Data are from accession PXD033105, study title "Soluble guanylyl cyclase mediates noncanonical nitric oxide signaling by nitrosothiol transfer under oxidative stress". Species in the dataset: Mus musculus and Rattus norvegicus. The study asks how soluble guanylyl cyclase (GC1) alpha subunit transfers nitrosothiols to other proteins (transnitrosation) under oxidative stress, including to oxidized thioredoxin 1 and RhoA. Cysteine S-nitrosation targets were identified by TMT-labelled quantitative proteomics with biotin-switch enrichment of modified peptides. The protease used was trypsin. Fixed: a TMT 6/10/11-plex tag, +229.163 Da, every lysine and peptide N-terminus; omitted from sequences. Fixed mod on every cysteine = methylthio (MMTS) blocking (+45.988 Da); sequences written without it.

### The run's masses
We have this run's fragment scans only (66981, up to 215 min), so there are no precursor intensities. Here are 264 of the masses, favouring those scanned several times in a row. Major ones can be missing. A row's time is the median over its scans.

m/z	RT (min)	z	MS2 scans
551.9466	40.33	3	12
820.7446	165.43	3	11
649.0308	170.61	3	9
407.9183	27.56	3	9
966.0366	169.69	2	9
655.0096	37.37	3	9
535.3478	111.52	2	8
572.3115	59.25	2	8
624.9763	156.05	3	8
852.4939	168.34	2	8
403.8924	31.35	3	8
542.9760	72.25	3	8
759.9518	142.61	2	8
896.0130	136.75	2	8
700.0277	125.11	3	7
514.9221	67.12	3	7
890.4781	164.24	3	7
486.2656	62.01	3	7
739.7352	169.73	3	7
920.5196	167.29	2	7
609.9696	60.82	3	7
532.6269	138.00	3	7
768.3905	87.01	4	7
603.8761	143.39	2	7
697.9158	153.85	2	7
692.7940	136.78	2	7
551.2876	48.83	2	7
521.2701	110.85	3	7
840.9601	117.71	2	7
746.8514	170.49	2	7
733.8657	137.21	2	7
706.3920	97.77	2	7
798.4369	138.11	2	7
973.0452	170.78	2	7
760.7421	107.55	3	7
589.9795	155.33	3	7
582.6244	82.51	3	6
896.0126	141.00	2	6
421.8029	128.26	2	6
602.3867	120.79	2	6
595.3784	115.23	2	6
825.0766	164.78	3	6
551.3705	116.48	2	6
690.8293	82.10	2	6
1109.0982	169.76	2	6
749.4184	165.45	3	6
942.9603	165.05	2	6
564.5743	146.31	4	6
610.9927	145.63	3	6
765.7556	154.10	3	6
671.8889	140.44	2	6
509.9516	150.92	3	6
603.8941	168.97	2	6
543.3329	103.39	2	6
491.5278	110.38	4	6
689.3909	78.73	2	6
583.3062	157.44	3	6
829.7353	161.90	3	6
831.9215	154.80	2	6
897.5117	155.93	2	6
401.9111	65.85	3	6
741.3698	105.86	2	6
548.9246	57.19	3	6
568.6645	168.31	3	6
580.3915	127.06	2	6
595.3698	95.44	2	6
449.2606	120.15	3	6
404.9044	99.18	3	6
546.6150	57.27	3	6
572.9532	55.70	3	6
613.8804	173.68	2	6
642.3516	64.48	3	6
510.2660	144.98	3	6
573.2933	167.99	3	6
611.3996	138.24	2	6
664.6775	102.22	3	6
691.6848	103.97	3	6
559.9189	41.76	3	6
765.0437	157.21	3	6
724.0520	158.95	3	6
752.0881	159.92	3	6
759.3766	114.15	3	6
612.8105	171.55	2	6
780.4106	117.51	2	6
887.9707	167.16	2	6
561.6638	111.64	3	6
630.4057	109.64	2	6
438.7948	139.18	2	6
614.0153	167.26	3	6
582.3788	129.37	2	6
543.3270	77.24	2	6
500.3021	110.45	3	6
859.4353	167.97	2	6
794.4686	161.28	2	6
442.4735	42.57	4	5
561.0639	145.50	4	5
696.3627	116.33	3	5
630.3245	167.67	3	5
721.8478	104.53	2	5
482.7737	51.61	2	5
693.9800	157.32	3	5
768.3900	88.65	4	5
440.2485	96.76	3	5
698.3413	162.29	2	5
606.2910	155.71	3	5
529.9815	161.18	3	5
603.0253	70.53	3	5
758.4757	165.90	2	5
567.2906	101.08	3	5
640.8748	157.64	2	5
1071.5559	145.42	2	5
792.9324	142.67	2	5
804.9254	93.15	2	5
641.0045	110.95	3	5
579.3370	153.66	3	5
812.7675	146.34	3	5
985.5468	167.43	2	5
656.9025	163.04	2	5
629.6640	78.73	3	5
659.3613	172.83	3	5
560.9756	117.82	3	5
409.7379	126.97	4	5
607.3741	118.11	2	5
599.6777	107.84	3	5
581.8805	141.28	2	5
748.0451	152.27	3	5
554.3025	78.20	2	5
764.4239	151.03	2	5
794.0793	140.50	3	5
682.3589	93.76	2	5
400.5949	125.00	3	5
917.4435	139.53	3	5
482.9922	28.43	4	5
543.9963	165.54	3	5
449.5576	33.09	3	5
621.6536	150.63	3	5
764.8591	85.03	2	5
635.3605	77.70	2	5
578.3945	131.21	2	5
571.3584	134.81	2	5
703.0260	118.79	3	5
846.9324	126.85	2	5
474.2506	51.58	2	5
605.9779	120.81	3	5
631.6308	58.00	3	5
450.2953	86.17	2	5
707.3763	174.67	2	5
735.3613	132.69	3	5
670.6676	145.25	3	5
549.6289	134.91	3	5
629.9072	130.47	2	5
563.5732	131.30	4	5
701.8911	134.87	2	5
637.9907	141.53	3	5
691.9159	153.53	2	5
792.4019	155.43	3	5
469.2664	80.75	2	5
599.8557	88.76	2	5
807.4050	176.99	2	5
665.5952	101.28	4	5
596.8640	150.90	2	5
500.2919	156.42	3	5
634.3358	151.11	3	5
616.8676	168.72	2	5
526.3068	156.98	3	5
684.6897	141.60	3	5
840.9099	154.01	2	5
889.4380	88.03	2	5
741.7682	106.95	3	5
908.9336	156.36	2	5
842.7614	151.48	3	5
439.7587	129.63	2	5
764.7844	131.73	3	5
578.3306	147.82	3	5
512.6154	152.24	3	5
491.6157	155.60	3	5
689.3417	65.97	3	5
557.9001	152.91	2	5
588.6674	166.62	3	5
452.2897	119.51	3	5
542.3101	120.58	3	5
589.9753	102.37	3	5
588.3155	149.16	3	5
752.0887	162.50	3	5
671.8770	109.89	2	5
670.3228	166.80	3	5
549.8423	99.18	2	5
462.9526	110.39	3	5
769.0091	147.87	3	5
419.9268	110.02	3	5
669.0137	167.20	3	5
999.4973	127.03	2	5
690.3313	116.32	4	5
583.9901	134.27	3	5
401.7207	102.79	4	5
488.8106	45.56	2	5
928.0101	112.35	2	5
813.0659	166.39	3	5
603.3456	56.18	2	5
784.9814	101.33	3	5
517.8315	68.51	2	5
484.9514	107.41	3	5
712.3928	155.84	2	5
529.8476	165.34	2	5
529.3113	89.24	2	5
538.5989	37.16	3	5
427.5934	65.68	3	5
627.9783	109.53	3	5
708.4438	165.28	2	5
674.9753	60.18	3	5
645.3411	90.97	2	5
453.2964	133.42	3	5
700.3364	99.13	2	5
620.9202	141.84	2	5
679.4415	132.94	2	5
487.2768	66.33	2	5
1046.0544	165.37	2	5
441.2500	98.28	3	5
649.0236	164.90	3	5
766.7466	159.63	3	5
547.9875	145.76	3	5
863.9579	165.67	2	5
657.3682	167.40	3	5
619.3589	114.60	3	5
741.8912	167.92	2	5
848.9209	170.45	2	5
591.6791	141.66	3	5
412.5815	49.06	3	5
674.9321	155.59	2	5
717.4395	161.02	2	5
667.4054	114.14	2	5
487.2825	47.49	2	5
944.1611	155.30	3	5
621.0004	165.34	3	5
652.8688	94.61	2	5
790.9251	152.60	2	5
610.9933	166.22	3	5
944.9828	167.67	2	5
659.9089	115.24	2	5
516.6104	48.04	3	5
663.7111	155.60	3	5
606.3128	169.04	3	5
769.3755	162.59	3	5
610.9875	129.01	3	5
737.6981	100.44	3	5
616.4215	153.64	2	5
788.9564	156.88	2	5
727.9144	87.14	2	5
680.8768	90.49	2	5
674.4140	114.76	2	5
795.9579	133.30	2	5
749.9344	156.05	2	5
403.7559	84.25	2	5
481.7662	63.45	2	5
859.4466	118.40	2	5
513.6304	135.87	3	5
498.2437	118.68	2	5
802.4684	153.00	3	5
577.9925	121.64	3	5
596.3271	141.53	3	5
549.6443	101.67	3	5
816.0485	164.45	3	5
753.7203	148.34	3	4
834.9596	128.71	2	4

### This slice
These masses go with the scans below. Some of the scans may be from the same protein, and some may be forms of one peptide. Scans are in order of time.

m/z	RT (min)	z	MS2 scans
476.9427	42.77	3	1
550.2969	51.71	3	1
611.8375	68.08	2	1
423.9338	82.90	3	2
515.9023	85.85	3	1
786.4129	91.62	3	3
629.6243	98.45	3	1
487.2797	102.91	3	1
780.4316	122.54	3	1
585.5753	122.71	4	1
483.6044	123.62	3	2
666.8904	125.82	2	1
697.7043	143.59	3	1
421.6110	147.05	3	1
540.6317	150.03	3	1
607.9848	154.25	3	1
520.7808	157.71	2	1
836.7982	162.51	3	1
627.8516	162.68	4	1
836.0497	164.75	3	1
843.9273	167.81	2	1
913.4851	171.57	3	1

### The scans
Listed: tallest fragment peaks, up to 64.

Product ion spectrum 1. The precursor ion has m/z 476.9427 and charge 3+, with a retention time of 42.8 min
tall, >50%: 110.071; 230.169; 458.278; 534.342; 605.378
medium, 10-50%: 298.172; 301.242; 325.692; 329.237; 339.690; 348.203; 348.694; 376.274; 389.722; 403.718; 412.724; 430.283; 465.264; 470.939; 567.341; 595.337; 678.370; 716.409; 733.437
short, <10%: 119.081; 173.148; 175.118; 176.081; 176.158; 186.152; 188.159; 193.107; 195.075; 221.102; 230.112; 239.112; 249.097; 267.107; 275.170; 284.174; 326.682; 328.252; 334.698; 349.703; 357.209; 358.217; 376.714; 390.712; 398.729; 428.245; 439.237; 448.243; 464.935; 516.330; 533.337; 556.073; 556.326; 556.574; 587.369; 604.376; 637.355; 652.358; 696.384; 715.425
Peptide candidates: {"VEHTQAGTK": 0.99}
Interpreted peaks: {"imm. H": 110.071, "b2": 458.278, "cleaved tag": 230.169, "y3": 534.342, "y4": 605.378, "b1": 329.237, "a1": 301.242, "parent-18^3": 470.939, "y1": 376.274, "b3^2": 298.172, "b3": 595.337, "a2": 430.283, "b4^2": 348.694, "b5-18^2": 403.718, "b4-18^2": 339.690, "y5-17": 716.409, "b5^2": 412.724, "y5": 733.437, "a3": 567.341, "b4-18": 678.370, "b4": 696.384, "int. TQ": 230.112, "y5-18^2": 358.217, "b6^2": 448.243, "int. HT-18": 221.102, "int. EH": 267.107, "b6-18^2": 439.237, "int. EH-18": 249.097, "y5-18": 715.425, "int. HT": 239.112, "y3-18": 516.330, "y4-18": 587.369}

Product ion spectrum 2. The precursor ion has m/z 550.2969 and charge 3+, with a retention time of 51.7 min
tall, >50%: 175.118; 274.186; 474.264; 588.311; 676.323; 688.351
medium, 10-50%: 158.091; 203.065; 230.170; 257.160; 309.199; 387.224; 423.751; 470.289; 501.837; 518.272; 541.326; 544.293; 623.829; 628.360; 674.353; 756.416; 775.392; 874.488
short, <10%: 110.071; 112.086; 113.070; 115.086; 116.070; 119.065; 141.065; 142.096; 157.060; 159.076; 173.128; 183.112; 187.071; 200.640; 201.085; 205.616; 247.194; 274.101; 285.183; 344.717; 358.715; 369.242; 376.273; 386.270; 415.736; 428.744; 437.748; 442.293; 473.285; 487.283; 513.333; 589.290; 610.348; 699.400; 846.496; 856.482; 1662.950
Peptide candidates: {"RTASAGTVSDAEVR": 0.99}
Interpreted peaks: {"y2": 274.186, "y1": 175.118, "b10^2": 588.311, "y4": 474.264, "y6": 676.323, "b12^2": 688.351, "cleaved tag": 230.170, "y1-17": 158.091, "int. SD": 203.065, "parent-18^3": 544.293, "b4-17": 628.360, "b3-17": 541.326, "b6-17": 756.416, "b11^2": 623.829, "b7": 874.488, "y2-17": 257.160, "b2-17": 470.289, "y7": 775.392, "b6^2": 387.224, "int. AE": 201.085, "b7^2": 437.748, "y5": 589.290, "int. AS": 159.076, "b7-18": 856.482, "imm. R-17": 112.086, "b8^2": 487.283, "a7": 846.496, "b5-17": 699.400, "b7-18^2": 428.744, "b5^2": 358.715, "b1": 386.270, "int. SDA": 274.101, "int. AS-18": 141.065, "int. DA": 187.071}

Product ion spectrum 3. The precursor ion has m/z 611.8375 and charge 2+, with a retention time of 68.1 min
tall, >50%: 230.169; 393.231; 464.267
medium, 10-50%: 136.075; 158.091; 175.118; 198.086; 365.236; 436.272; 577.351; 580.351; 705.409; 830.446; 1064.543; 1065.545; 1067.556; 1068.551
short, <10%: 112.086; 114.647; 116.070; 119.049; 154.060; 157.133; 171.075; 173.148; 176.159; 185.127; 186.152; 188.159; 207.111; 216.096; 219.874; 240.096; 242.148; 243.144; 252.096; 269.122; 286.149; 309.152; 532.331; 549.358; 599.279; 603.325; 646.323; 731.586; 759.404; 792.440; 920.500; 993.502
Peptide candidates: {"YALQSQQR": 0.99}
Interpreted peaks: {"cleaved tag": 230.169, "b2": 464.267, "b1": 393.231, "imm. Y": 136.075, "y1": 175.118, "b3": 577.351, "y7": 830.446, "b4": 705.409, "a1": 365.236, "y1-17": 158.091, "a2": 436.272, "int. QS-18": 198.086, "b6": 920.500, "y6": 759.404, "y2-17": 286.149, "imm. R-17": 112.086, "b5": 792.440, "parent-17^2": 603.325, "int. AL-28": 157.133, "int. QS": 216.096, "y5": 646.323, "a3": 549.358, "int. LQ": 242.148, "int. AL": 185.127}

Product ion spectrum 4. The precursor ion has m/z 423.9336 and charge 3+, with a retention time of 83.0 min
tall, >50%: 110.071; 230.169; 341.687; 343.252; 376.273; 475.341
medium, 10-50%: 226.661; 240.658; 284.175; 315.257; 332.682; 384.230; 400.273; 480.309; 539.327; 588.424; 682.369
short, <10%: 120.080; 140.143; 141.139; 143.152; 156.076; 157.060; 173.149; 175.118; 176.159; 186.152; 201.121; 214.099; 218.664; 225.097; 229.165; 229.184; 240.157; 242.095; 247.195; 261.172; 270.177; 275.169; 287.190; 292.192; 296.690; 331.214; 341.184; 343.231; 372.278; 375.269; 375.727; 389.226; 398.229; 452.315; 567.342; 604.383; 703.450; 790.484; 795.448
Peptide candidates: {"IHSDIVK": 0.99}
Interpreted peaks: {"cleaved tag": 230.169, "b4^2": 341.687, "y1": 376.273, "imm. H": 110.071, "y2": 475.341, "b1": 343.252, "b4": 682.369, "b2^2": 240.658, "a1": 315.257, "b4-18^2": 332.682, "b2": 480.309, "y3": 588.424, "b3^2": 284.175, "y4": 703.450, "y5": 790.484, "a2": 452.315, "b5": 795.448, "b5^2": 398.229, "int. HS": 225.097, "b3": 567.342, "b3-18^2": 275.169, "b5-18^2": 389.226}

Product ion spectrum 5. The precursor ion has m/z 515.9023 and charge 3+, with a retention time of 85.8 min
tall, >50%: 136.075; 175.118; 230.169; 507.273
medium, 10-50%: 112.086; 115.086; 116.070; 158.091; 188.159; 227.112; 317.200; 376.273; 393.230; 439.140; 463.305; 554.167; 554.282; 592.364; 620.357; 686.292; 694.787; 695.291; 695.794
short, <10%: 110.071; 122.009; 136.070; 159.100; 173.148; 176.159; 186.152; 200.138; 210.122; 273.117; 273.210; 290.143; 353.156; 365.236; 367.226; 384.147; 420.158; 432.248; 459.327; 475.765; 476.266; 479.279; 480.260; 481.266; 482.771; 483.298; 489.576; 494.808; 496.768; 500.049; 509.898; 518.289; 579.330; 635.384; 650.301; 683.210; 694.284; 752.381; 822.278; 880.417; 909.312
Peptide candidates: {"YNISREDCDR": 0.99}
Interpreted peaks: {"cleaved tag": 230.169, "y1": 175.118, "imm. Y": 136.075, "b2": 507.273, "b9^2": 686.292, "b7^2": 554.282, "b1": 393.230, "y3": 439.140, "imm. R-17": 112.086, "b3": 620.357, "a3": 592.364, "y4": 554.167, "y1-17": 158.091, "a1": 365.236, "a2": 479.279, "y5": 683.210, "y7-17": 909.312, "parent-18^3": 509.898, "y6-17": 822.278, "b5^2": 432.248, "y2": 290.143, "y2-17": 273.117, "y6^2": 420.158, "b6^2": 496.768}

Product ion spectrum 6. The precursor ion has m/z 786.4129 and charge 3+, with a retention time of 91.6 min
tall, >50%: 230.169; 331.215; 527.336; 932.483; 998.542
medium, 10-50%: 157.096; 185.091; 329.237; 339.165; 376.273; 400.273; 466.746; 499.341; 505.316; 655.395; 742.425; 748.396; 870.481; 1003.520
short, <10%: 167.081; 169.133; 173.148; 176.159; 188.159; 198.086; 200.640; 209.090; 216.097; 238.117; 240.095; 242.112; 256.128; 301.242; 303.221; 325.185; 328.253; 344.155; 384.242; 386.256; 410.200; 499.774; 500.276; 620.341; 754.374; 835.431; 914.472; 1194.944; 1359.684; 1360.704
Peptide candidates: {"TPVQSQQPSATAPSGADEK": 0.99}
Interpreted peaks: {"y7": 932.483, "cleaved tag": 230.169, "b7": 998.542, "b1": 331.215, "b3": 527.336, "b4": 655.395, "b6": 870.481, "y7^2": 466.746, "y2": 505.316, "int. PS": 185.091, "a3": 499.341, "y1": 376.273, "b5": 742.425, "int. PS-28": 157.096, "a2": 400.273, "y5": 748.396, "y8": 1003.520, "int. PS-18": 167.081, "int. PVQ": 325.185, "int. QS-18": 198.086, "int. QS": 216.097, "y3": 620.341, "a1": 303.221, "int. PSA-18": 238.117, "y6": 835.431, "y12": 1359.684, "int. QSQ": 344.155, "y7-18": 914.472, "int. PSA": 256.128, "int. PSG": 242.112}

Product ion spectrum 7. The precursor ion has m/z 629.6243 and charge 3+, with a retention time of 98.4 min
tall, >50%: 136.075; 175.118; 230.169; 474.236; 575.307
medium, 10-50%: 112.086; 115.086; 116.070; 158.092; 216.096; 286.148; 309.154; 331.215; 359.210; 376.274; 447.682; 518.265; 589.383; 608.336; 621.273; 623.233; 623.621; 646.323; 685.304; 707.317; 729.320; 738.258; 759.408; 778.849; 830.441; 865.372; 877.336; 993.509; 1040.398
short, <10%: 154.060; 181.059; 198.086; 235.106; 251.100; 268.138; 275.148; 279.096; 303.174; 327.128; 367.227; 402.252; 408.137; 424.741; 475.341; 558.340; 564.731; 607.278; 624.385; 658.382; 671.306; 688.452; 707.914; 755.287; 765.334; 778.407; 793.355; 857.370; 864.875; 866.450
Relative to scan 3, the neutral mass is about 664.19 Da heavier. Recurring here: that scan's y1, y5, y6 and y7.
Peptide candidates: {"EDCDRYALQSQQR": 0.99}
Interpreted peaks: {"imm. Y": 136.075, "cleaved tag": 230.169, "y9^2": 575.307, "b2": 474.236, "y1": 175.118, "b4": 738.258, "y11^2": 707.317, "b5^2": 447.682, "imm. R-17": 112.086, "b5-17": 877.336, "y1-17": 158.092, "y7": 830.441, "y4": 518.265, "a1": 331.215, "y5": 646.323, "y6": 759.408, "b9^2": 685.304, "b8^2": 621.273, "int. QS": 216.096, "y8": 993.509, "b3": 623.233, "parent-18^3": 623.621, "b1": 359.210, "b6-17": 1040.398, "y2-17": 286.148, "int. YA": 235.106, "int. QS-18": 198.086, "b7^2": 564.731, "y2": 303.174}

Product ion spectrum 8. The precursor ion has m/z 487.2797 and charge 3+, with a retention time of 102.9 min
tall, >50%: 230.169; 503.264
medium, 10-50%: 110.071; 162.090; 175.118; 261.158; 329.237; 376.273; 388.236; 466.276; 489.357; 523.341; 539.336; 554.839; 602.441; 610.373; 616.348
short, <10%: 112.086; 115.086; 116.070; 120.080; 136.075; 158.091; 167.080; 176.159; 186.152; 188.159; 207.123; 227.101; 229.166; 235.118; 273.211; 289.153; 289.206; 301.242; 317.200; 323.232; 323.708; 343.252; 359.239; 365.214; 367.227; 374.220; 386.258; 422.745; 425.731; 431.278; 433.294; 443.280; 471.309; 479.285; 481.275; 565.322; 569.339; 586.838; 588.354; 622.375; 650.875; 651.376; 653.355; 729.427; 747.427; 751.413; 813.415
Peptide candidates: {"SADLPHSFK": 0.99}
Interpreted peaks: {"cleaved tag": 230.169, "b3": 503.264, "b4": 616.348, "y1": 376.273, "y3": 610.373, "imm. H": 110.071, "b2": 388.236, "y2": 523.341, "b1": 317.200, "imm. F": 120.080, "parent-18^3": 481.275, "y4": 747.427, "y4^2": 374.220, "y5^2": 422.745, "a1": 289.206, "a4": 588.354, "y4-18^2": 365.214, "b6^2": 425.731, "y6^2": 479.285}

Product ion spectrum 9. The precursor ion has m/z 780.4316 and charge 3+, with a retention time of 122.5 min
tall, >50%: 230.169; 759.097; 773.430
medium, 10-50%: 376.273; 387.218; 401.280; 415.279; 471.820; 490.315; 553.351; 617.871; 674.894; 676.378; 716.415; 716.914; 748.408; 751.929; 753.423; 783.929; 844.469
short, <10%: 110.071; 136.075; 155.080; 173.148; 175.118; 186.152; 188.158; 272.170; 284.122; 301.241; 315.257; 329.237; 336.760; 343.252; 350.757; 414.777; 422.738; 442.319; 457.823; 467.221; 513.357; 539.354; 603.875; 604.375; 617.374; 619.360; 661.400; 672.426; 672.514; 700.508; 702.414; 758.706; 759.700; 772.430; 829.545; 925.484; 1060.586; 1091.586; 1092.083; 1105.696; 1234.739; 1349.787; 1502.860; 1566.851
Peptide candidates: {"LKEIYENM[Oxidation]APGENK": 0.99}
Interpreted peaks: {"cleaved tag": 230.169, "y5": 773.430, "parent-64^3": 759.097, "b7^2": 674.894, "b9^2": 783.929, "b3^2": 415.279, "y5^2": 387.218, "b8^2": 748.408, "b6^2": 617.871, "y4": 676.378, "y2": 490.315, "b4^2": 471.820, "y6": 844.469, "b5^2": 553.351, "y1": 376.273, "b3": 829.545, "a1": 315.257, "imm. Y": 136.075, "b1": 343.252, "b2": 700.508, "y6^2": 422.738, "y3": 619.360, "int. PGE": 284.122, "int. PG": 155.080, "b9-64": 1502.860, "b9": 1566.851, "b5": 1105.696, "b6": 1234.739, "a2": 672.514, "b12^2": 925.484, "b2^2": 350.757}

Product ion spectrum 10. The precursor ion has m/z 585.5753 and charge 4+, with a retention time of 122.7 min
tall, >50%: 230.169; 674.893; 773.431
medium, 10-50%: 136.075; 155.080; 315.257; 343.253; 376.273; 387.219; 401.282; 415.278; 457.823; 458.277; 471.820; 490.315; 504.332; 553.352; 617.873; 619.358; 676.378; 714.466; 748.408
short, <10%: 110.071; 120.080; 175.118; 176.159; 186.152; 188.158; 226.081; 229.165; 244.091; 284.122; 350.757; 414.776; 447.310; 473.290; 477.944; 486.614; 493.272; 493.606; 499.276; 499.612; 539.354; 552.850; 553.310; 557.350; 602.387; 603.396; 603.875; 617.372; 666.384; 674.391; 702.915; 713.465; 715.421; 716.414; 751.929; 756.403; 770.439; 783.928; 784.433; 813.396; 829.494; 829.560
The same neutral mass as scan 9, at another charge and at about the same time. The peaks in common include scan 9's b8^2, b9^2, y1, y2, y3, y4, y5 and y5^2.
Peptide candidates: {"LKEIYENM[Oxidation]APGENK": 0.80, "LKEIYENMSPGENK": 0.15}
Another sequence also explains some of the peaks.
Interpreted peaks (first sequence): {"cleaved tag": 230.169, "b7^2": 674.893, "y5": 773.431, "b3^2": 415.278, "y5^2": 387.219, "y4": 676.378, "b4^2": 471.820, "b6^2": 617.873, "y1": 376.273, "y2": 490.315, "b5^2": 553.352, "b8^2": 748.408, "imm. Y": 136.075, "b1": 343.253, "a1": 315.257, "int. PG": 155.080, "y3": 619.358, "b9^2 isotope": 784.433, "b9^2": 783.928, "int. PGE": 284.122, "b7-17^2": 666.384, "int. EN-18": 226.081, "b2^2": 350.757, "int. EN": 244.091, "y5-17": 756.403, "y2-17": 473.290}

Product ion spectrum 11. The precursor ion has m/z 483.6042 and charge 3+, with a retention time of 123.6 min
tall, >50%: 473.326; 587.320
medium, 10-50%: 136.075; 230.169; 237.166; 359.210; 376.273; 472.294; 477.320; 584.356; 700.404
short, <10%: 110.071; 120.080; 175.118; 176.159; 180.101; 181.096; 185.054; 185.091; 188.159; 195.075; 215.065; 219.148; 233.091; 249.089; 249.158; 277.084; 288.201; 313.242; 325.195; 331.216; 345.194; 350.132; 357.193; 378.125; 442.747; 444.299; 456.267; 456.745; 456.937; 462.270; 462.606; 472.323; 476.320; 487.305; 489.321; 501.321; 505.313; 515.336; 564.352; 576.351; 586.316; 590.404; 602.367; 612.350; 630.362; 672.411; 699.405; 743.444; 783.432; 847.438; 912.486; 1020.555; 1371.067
Peptide candidates: {"ELDIM[Oxidation]EPK": 0.99}
Interpreted peaks: {"b3": 587.320, "y2": 473.326, "y1": 376.273, "b4": 700.404, "cleaved tag": 230.169, "b1": 359.210, "y2^2": 237.166, "y3-18": 584.356, "b2": 472.294, "a1": 331.216, "y3": 602.367, "b5": 847.438, "a2": 444.299, "a4": 672.411, "b6-64": 912.486, "parent-64^3 isotope": 462.606, "int. M[Oxidation]E": 277.084, "parent-64^3": 462.270, "int. M[Oxidation]E-28": 249.089}

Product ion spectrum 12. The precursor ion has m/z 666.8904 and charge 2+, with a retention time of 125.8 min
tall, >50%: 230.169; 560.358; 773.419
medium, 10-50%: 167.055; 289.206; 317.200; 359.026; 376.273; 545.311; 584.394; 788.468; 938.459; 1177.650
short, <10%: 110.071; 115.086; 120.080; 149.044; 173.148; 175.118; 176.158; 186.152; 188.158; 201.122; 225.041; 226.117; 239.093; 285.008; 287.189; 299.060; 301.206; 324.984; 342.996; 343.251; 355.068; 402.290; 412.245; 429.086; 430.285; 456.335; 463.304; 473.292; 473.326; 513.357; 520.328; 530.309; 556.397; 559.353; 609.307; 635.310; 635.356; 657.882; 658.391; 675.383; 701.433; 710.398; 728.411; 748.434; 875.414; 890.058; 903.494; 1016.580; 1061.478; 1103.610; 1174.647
Peptide candidates: {"SLDLDPSK": 0.99}
Interpreted peaks: {"y3": 560.358, "b5": 773.419, "cleaved tag": 230.169, "b3": 545.311, "b1": 317.200, "y1": 376.273, "y5": 788.468, "a1": 289.206, "b2": 430.285, "b4": 658.391, "parent-18^2": 657.882, "y4": 675.383, "y2": 463.304, "a2": 402.290, "y6": 903.494, "y7": 1016.580}
Likely interfering peptide: LLGAPQEADASEEGVQR (3+), giving y1 175.118, b2 456.335, b3 513.357, b4 584.394, y8 875.414, y10 1061.478

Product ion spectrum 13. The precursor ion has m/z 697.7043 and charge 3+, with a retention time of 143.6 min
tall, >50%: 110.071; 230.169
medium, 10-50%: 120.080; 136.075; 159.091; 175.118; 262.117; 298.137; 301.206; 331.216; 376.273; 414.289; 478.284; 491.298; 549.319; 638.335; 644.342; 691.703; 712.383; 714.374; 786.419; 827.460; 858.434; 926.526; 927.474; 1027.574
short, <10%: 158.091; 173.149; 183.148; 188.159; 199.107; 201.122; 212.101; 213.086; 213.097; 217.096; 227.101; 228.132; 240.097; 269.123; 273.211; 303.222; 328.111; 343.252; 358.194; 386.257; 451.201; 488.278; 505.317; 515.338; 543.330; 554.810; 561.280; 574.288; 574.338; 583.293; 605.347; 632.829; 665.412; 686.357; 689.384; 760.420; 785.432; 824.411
Peptide candidates: {"TFAYTNHTVLPEALER": 0.99}
Interpreted peaks: {"cleaved tag": 230.169, "imm. H": 110.071, "imm. F": 120.080, "y6": 714.374, "y7": 827.460, "imm. Y": 136.075, "y1": 175.118, "y8": 926.526, "b3": 549.319, "b6": 927.474, "parent-18^3": 691.703, "y9": 1027.574, "int. PEA": 298.137, "b2": 478.284, "b4": 712.383, "b1": 331.216, "int. PE": 227.101, "b8-18^2": 574.288, "int. TV": 201.122, "b9^2": 632.829, "y1-17": 158.091, "int. PE-28": 199.107, "b8^2": 583.293, "a1": 303.222, "y4": 488.278}

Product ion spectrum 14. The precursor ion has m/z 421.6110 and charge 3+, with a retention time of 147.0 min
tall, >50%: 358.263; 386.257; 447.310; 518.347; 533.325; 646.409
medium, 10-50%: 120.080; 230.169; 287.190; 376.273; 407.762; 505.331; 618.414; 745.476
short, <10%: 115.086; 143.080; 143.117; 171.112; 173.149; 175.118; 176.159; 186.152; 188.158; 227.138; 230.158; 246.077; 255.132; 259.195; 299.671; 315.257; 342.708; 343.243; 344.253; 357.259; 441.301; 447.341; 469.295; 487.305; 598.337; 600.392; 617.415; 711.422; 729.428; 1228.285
Peptide candidates: {"GVFIVAAK": 0.99}
Interpreted peaks: {"b3": 533.325, "b4": 646.409, "y2": 447.310, "b2": 386.257, "a2": 358.263, "y3": 518.347, "y1": 376.273, "cleaved tag": 230.169, "b1": 287.190, "a3": 505.331, "a4": 618.414, "imm. F": 120.080, "b5": 745.476, "y4": 617.415, "int. VA-28": 143.117, "a1": 259.195, "int. AA-28": 115.086, "y4-17": 600.392, "int. VA": 171.112, "int. AA": 143.080}

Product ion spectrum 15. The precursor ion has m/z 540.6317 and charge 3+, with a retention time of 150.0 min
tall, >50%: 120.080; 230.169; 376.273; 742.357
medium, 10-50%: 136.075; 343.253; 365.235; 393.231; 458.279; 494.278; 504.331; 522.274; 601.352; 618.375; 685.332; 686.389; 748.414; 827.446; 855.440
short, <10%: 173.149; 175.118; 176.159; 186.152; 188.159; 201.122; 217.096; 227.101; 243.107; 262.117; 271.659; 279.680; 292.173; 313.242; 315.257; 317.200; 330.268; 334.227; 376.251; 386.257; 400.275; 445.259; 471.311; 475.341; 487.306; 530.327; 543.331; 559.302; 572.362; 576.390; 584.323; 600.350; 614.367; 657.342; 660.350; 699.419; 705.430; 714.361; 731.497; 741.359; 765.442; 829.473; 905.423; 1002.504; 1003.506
Peptide candidates: {"YEYGIFNQK": 0.99}
Interpreted peaks: {"imm. F": 120.080, "cleaved tag": 230.169, "b4": 742.357, "y1": 376.273, "b2": 522.274, "b5": 855.440, "y3": 618.375, "imm. Y": 136.075, "a5": 827.446, "b1": 393.231, "y3-17": 601.352, "y2": 504.331, "a2": 494.278, "y4-17": 748.414, "b3": 685.332, "a1": 365.235, "a3": 657.342, "y4": 765.442, "int. FN": 262.117, "y2-17": 487.306, "b6 isotope": 1003.506, "int. NQ": 243.107, "b6": 1002.504, "a4": 714.361}

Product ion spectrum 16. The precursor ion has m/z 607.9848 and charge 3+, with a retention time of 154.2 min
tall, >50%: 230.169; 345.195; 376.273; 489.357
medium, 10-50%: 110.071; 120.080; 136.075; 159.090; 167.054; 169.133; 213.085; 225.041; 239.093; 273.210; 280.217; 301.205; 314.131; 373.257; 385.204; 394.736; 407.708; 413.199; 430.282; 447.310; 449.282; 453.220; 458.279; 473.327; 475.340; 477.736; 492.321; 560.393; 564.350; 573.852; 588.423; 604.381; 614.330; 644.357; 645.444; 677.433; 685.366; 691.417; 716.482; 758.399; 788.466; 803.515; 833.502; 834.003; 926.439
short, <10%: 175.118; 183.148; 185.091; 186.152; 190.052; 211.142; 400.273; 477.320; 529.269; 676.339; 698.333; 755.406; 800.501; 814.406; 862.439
Peptide candidates: {"DIWNM[Oxidation]EPSDLK": 0.99}
Interpreted peaks: {"y1": 376.273, "cleaved tag": 230.169, "y2": 489.357, "b1": 345.195, "b2": 458.279, "y5": 788.466, "b4": 758.399, "b3": 644.357, "a2": 430.282, "y4": 691.417, "int. EPS": 314.131, "imm. W": 159.090, "y5^2": 394.736, "y3": 604.381, "int. PSDL": 413.199}

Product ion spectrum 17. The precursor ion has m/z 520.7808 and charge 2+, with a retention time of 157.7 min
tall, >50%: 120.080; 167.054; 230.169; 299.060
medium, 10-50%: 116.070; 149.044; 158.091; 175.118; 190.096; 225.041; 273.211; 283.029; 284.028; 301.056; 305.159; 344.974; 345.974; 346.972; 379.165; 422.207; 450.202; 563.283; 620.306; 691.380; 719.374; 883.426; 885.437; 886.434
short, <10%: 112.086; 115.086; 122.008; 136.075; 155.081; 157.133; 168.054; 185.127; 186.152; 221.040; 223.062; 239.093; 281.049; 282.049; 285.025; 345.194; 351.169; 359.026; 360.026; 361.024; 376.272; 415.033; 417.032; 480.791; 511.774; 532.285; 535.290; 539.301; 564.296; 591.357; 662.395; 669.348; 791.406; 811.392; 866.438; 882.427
Peptide candidates: {"CALGVFR": 0.99}
Interpreted peaks: {"imm. F": 120.080, "cleaved tag": 230.169, "y1": 175.118, "b4": 620.306, "b1": 379.165, "b2": 450.202, "b5": 719.374, "y2-17": 305.159, "b3": 563.283, "y1-17": 158.091, "a2": 422.207, "a5": 691.380, "b6": 866.438, "a1": 351.169, "y6": 662.395, "imm. R-17": 112.086, "a3": 535.290, "y5": 591.357, "parent-18^2": 511.774}

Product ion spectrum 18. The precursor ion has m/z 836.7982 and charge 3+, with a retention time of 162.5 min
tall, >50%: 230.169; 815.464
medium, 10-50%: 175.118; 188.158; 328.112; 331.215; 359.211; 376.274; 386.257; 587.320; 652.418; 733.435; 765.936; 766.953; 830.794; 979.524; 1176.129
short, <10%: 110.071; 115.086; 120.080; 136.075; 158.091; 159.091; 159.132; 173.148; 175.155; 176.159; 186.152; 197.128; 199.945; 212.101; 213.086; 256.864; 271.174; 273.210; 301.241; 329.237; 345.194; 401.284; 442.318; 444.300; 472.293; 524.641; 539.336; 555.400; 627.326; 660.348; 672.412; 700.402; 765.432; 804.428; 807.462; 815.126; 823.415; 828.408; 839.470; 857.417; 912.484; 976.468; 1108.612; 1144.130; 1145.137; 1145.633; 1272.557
Relative to scan 11, this peptide measures about 1059.58 Da heavier. Recurring here: scan 11's b1, b2, b3, b4 and y1. Moved by the same mass, divided by the ion's charge: that scan's y2^2 to 766.953 (y9^2 here).
Peptide candidates: {"ELDIM[Oxidation]EPKVPDDIYK": 0.99}
Interpreted peaks: {"cleaved tag": 230.169, "parent-64^3": 815.464, "b3": 587.320, "y9^2": 766.953, "b1": 359.211, "y6": 979.524, "y1": 376.274, "b9^2 isotope": 765.936, "y3": 652.418, "int. PDD": 328.112, "a1": 331.215, "parent-18^3": 830.794, "b9^2": 765.432, "imm. Y": 136.075, "b6-64": 912.484, "b4": 700.402, "y2": 539.336, "a4": 672.412, "b2": 472.293, "a2": 444.300}

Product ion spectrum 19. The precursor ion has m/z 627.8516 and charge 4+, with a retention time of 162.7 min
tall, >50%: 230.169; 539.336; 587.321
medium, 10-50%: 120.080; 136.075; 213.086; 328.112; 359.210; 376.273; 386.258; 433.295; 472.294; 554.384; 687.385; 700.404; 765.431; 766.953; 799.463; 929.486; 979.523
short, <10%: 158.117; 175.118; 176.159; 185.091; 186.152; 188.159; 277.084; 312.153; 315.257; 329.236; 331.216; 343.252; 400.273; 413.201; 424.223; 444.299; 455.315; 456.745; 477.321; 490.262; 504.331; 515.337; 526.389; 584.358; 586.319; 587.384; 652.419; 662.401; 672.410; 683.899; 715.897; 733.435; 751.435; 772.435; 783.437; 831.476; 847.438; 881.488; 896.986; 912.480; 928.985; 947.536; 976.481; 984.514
Same neutral mass as scan 18, at another charge and at about the same time. Shared peaks include scan 18's b3, b4, b9^2, y1, y2, y3, y6 and y9^2.
Peptide candidates: {"ELDIM[Oxidation]EPKVPDDIYK": 0.99}
Interpreted peaks: {"b3": 587.321, "cleaved tag": 230.169, "y2": 539.336, "b4": 700.404, "y1": 376.273, "y9^2": 766.953, "int. PDD": 328.112, "b1": 359.210, "int. PD": 213.086, "imm. Y": 136.075, "y6": 979.523, "b9^2": 765.431, "b12^2 isotope": 929.486, "b2": 472.294, "int. PKV": 554.384, "y3": 652.419, "int. PK": 455.315, "b12^2": 928.985, "b8^2": 715.897, "int. PKVPDD": 881.488, "a1": 331.216, "int. PD-28": 185.091, "a4": 672.410, "b5": 847.438, "a2": 444.299, "b6": 976.481, "int. M[Oxidation]E": 277.084, "b6-64": 912.480, "y6^2": 490.262, "int. EPK": 584.358, "y10^2": 831.476, "int. VPD": 312.153, "b5-64": 783.437}

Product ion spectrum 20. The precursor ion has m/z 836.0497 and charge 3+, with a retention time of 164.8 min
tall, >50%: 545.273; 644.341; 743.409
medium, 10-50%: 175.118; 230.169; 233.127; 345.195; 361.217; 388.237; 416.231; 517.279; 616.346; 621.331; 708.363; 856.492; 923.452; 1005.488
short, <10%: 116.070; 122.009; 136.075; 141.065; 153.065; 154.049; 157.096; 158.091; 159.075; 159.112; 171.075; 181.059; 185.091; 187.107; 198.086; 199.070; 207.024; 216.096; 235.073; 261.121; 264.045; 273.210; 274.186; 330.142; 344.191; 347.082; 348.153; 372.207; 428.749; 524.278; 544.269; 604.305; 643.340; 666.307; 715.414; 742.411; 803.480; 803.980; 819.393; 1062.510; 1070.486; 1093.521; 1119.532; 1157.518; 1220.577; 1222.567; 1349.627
Peptide candidates: {"DAEVVLCGGTESM[Oxidation]SQSPYSVR": 0.99}
Interpreted peaks: {"b3": 545.273, "b5": 743.409, "b4": 644.341, "b6": 856.492, "y5": 621.331, "y6": 708.363, "a3": 517.279, "y1": 175.118, "y8": 923.452, "b1": 345.195, "b2": 416.231, "a4": 616.346, "cleaved tag": 230.169, "y3": 361.217, "int. PY-28": 233.127, "b7": 1005.488, "a2": 388.237, "y10-64": 1093.521, "y10": 1157.518, "int. SPY-18": 330.142, "int. SPY": 348.153, "int. SQ-18": 198.086, "imm. Y": 136.075, "b9": 1119.532, "int. SQ": 216.096, "y1-17": 158.091, "a5": 715.414, "y2": 274.186, "int. PY": 261.121, "int. SV-28": 159.112, "b8": 1062.510, "int. SM[Oxidation]": 235.073, "y9": 1070.486, "int. SP": 185.091, "y3-17": 344.191, "y5-17": 604.305, "y4": 524.278, "int. CG": 207.024, "y11-64": 1222.567, "b11": 1349.627, "b10": 1220.577, "int. SV": 187.107, "y7-17": 819.393, "int. GT": 159.075, "int. CGG": 264.045, "int. GT-18": 141.065, "int. SP-28": 157.096}

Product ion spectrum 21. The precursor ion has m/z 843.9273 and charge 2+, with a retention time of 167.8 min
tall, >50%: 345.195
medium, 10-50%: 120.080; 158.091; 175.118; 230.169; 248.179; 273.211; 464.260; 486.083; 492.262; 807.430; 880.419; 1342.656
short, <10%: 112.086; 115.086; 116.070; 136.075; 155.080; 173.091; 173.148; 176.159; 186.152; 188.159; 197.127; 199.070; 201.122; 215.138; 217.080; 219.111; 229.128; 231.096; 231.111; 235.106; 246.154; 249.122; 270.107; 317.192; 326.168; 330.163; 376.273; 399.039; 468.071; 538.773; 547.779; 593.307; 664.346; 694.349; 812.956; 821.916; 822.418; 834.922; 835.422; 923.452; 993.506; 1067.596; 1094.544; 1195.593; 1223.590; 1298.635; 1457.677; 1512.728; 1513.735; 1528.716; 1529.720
Peptide candidates: {"DFTATDLTEFAAR": 0.99}
Interpreted peaks: {"b1": 345.195, "y12": 1342.656, "cleaved tag": 230.169, "y1": 175.118, "imm. F": 120.080, "b6": 880.419, "y7": 807.430, "b2": 492.262, "y1-17": 158.091, "y4": 464.260, "b3": 593.307, "b9": 1223.590, "y2-17": 229.128, "y10-18^2": 538.773, "int. TE": 231.096, "int. FT": 249.122, "b4": 664.346, "y11": 1195.593, "int. LT-18": 197.127, "int. TD": 217.080, "int. FA": 219.111, "int. TA": 173.091, "y6": 694.349, "int. FT-18": 231.111, "y10^2": 547.779, "imm. R-17": 112.086, "int. TA-18": 155.080, "parent-18^2": 834.922, "y2": 246.154, "b7": 993.506, "b8": 1094.544, "int. TD-18": 199.070, "b12 isotope": 1513.735, "int. LT": 215.138, "y3": 317.192, "b12": 1512.728, "int. TDL": 330.163}

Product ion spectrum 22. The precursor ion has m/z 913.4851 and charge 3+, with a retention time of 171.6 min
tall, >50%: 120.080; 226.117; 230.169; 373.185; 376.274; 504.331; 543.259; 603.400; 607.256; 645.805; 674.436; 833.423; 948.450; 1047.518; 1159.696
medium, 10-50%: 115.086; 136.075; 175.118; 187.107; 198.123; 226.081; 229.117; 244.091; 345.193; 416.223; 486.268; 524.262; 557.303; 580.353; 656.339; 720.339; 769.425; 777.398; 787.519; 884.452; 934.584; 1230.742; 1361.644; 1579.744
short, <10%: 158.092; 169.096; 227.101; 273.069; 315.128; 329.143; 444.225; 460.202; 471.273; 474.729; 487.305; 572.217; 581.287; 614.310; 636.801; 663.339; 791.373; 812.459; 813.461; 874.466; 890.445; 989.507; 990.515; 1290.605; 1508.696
Peptide candidates: {"DM[Oxidation]DLIDVNEAFAPQFLAVQK": 0.99}
Interpreted peaks: {"int. PQ": 226.117, "y8": 1159.696, "b3-64": 543.259, "y2": 504.331, "cleaved tag": 230.169, "b6": 948.450, "y4": 674.436, "b3": 607.256, "imm. F": 120.080, "y1": 376.274, "b5": 833.423, "b7": 1047.518, "y3": 603.400, "int. PQF": 373.185, "b6-64": 884.452, "b4": 720.339, "int. NE": 244.091, "b1": 345.193, "y6": 934.584, "y5": 787.519, "y8^2": 580.353, "b12": 1579.744, "b5-64": 769.425, "y9": 1230.742, "int. PQFL": 486.268, "b10": 1361.644, "int. PQFLA": 557.303, "int. PQ-28": 198.123, "int. NE-18": 226.081, "int. DL": 229.117, "b4-64": 656.339, "int. NEA": 315.128, "b11": 1508.696, "int. AP": 169.096, "y2-17": 487.305, "int. FAPQ": 444.225, "int. DVN": 329.143, "b9": 1290.605}

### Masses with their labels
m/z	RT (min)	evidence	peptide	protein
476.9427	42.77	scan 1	VEHTQAGTK	Pygl
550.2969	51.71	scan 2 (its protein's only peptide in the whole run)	RTASAGTVSDAEVR	Raph1 (rests on one peptide)
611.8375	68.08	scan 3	YALQSQQR	Acaa2
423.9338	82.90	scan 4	IHSDIVK	Pygl
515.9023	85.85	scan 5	YNISREDCDR	Acaa2
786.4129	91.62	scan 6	TPVQSQQPSATAPSGADEK	Psmd2
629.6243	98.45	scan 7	EDCDRYALQSQQR	Acaa2
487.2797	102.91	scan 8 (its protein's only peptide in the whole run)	SADLPHSFK	Fgd4 (rests on one peptide)
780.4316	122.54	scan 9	LKEIYENM[Oxidation]APGENK	Psmd2
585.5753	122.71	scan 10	LKEIYENM[Oxidation]APGENK (uncertain)	Psmd2, if the peptide is right
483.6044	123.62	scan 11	ELDIM[Oxidation]EPK	Psmd2
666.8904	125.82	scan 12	SLDLDPSK	Acaa2
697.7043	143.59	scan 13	TFAYTNHTVLPEALER	Pygl
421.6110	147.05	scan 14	GVFIVAAK	Acaa2
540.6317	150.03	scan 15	YEYGIFNQK	Pygl
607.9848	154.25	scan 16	DIWNM[Oxidation]EPSDLK	Pygl
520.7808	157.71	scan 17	CALGVFR	Psmd2
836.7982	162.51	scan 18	ELDIM[Oxidation]EPKVPDDIYK	Psmd2
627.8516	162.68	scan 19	ELDIM[Oxidation]EPKVPDDIYK	Psmd2
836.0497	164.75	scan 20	DAEVVLCGGTESM[Oxidation]SQSPYSVR	Acaa2
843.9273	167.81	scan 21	DFTATDLTEFAAR	Acaa2
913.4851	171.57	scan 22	DM[Oxidation]DLIDVNEAFAPQFLAVQK	Acaa2

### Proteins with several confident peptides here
- Scans 1, 4, 13, 15 and 16: 5 peptides of Glycogen phosphorylase, liver form (Pygl, P09811, Rattus norvegicus). These scans cover residues 162-170, 207-215, 372-387, 459-465 and 824-834 of its 850 residues.
- Scans 3, 5, 7, 12, 14, 20, 21 and 22: 8 peptides of 3-ketoacyl-CoA thiolase, mitochondrial (Acaa2, P13437, Rattus norvegicus). These scans cover residues 6-13, 26-38, 110-130, 172-189 and 313-340 of its 397 residues.
- Scans 6, 9, 11, 17, 18 and 19: 5 peptides of 26S proteasome non-ATPase regulatory subunit 2 (Psmd2, Q4FZT9, Rattus norvegicus). These scans cover residues 9-27, 106-119, 251-257 and 336-350 of its 908 residues. Scan 10 may belong here too.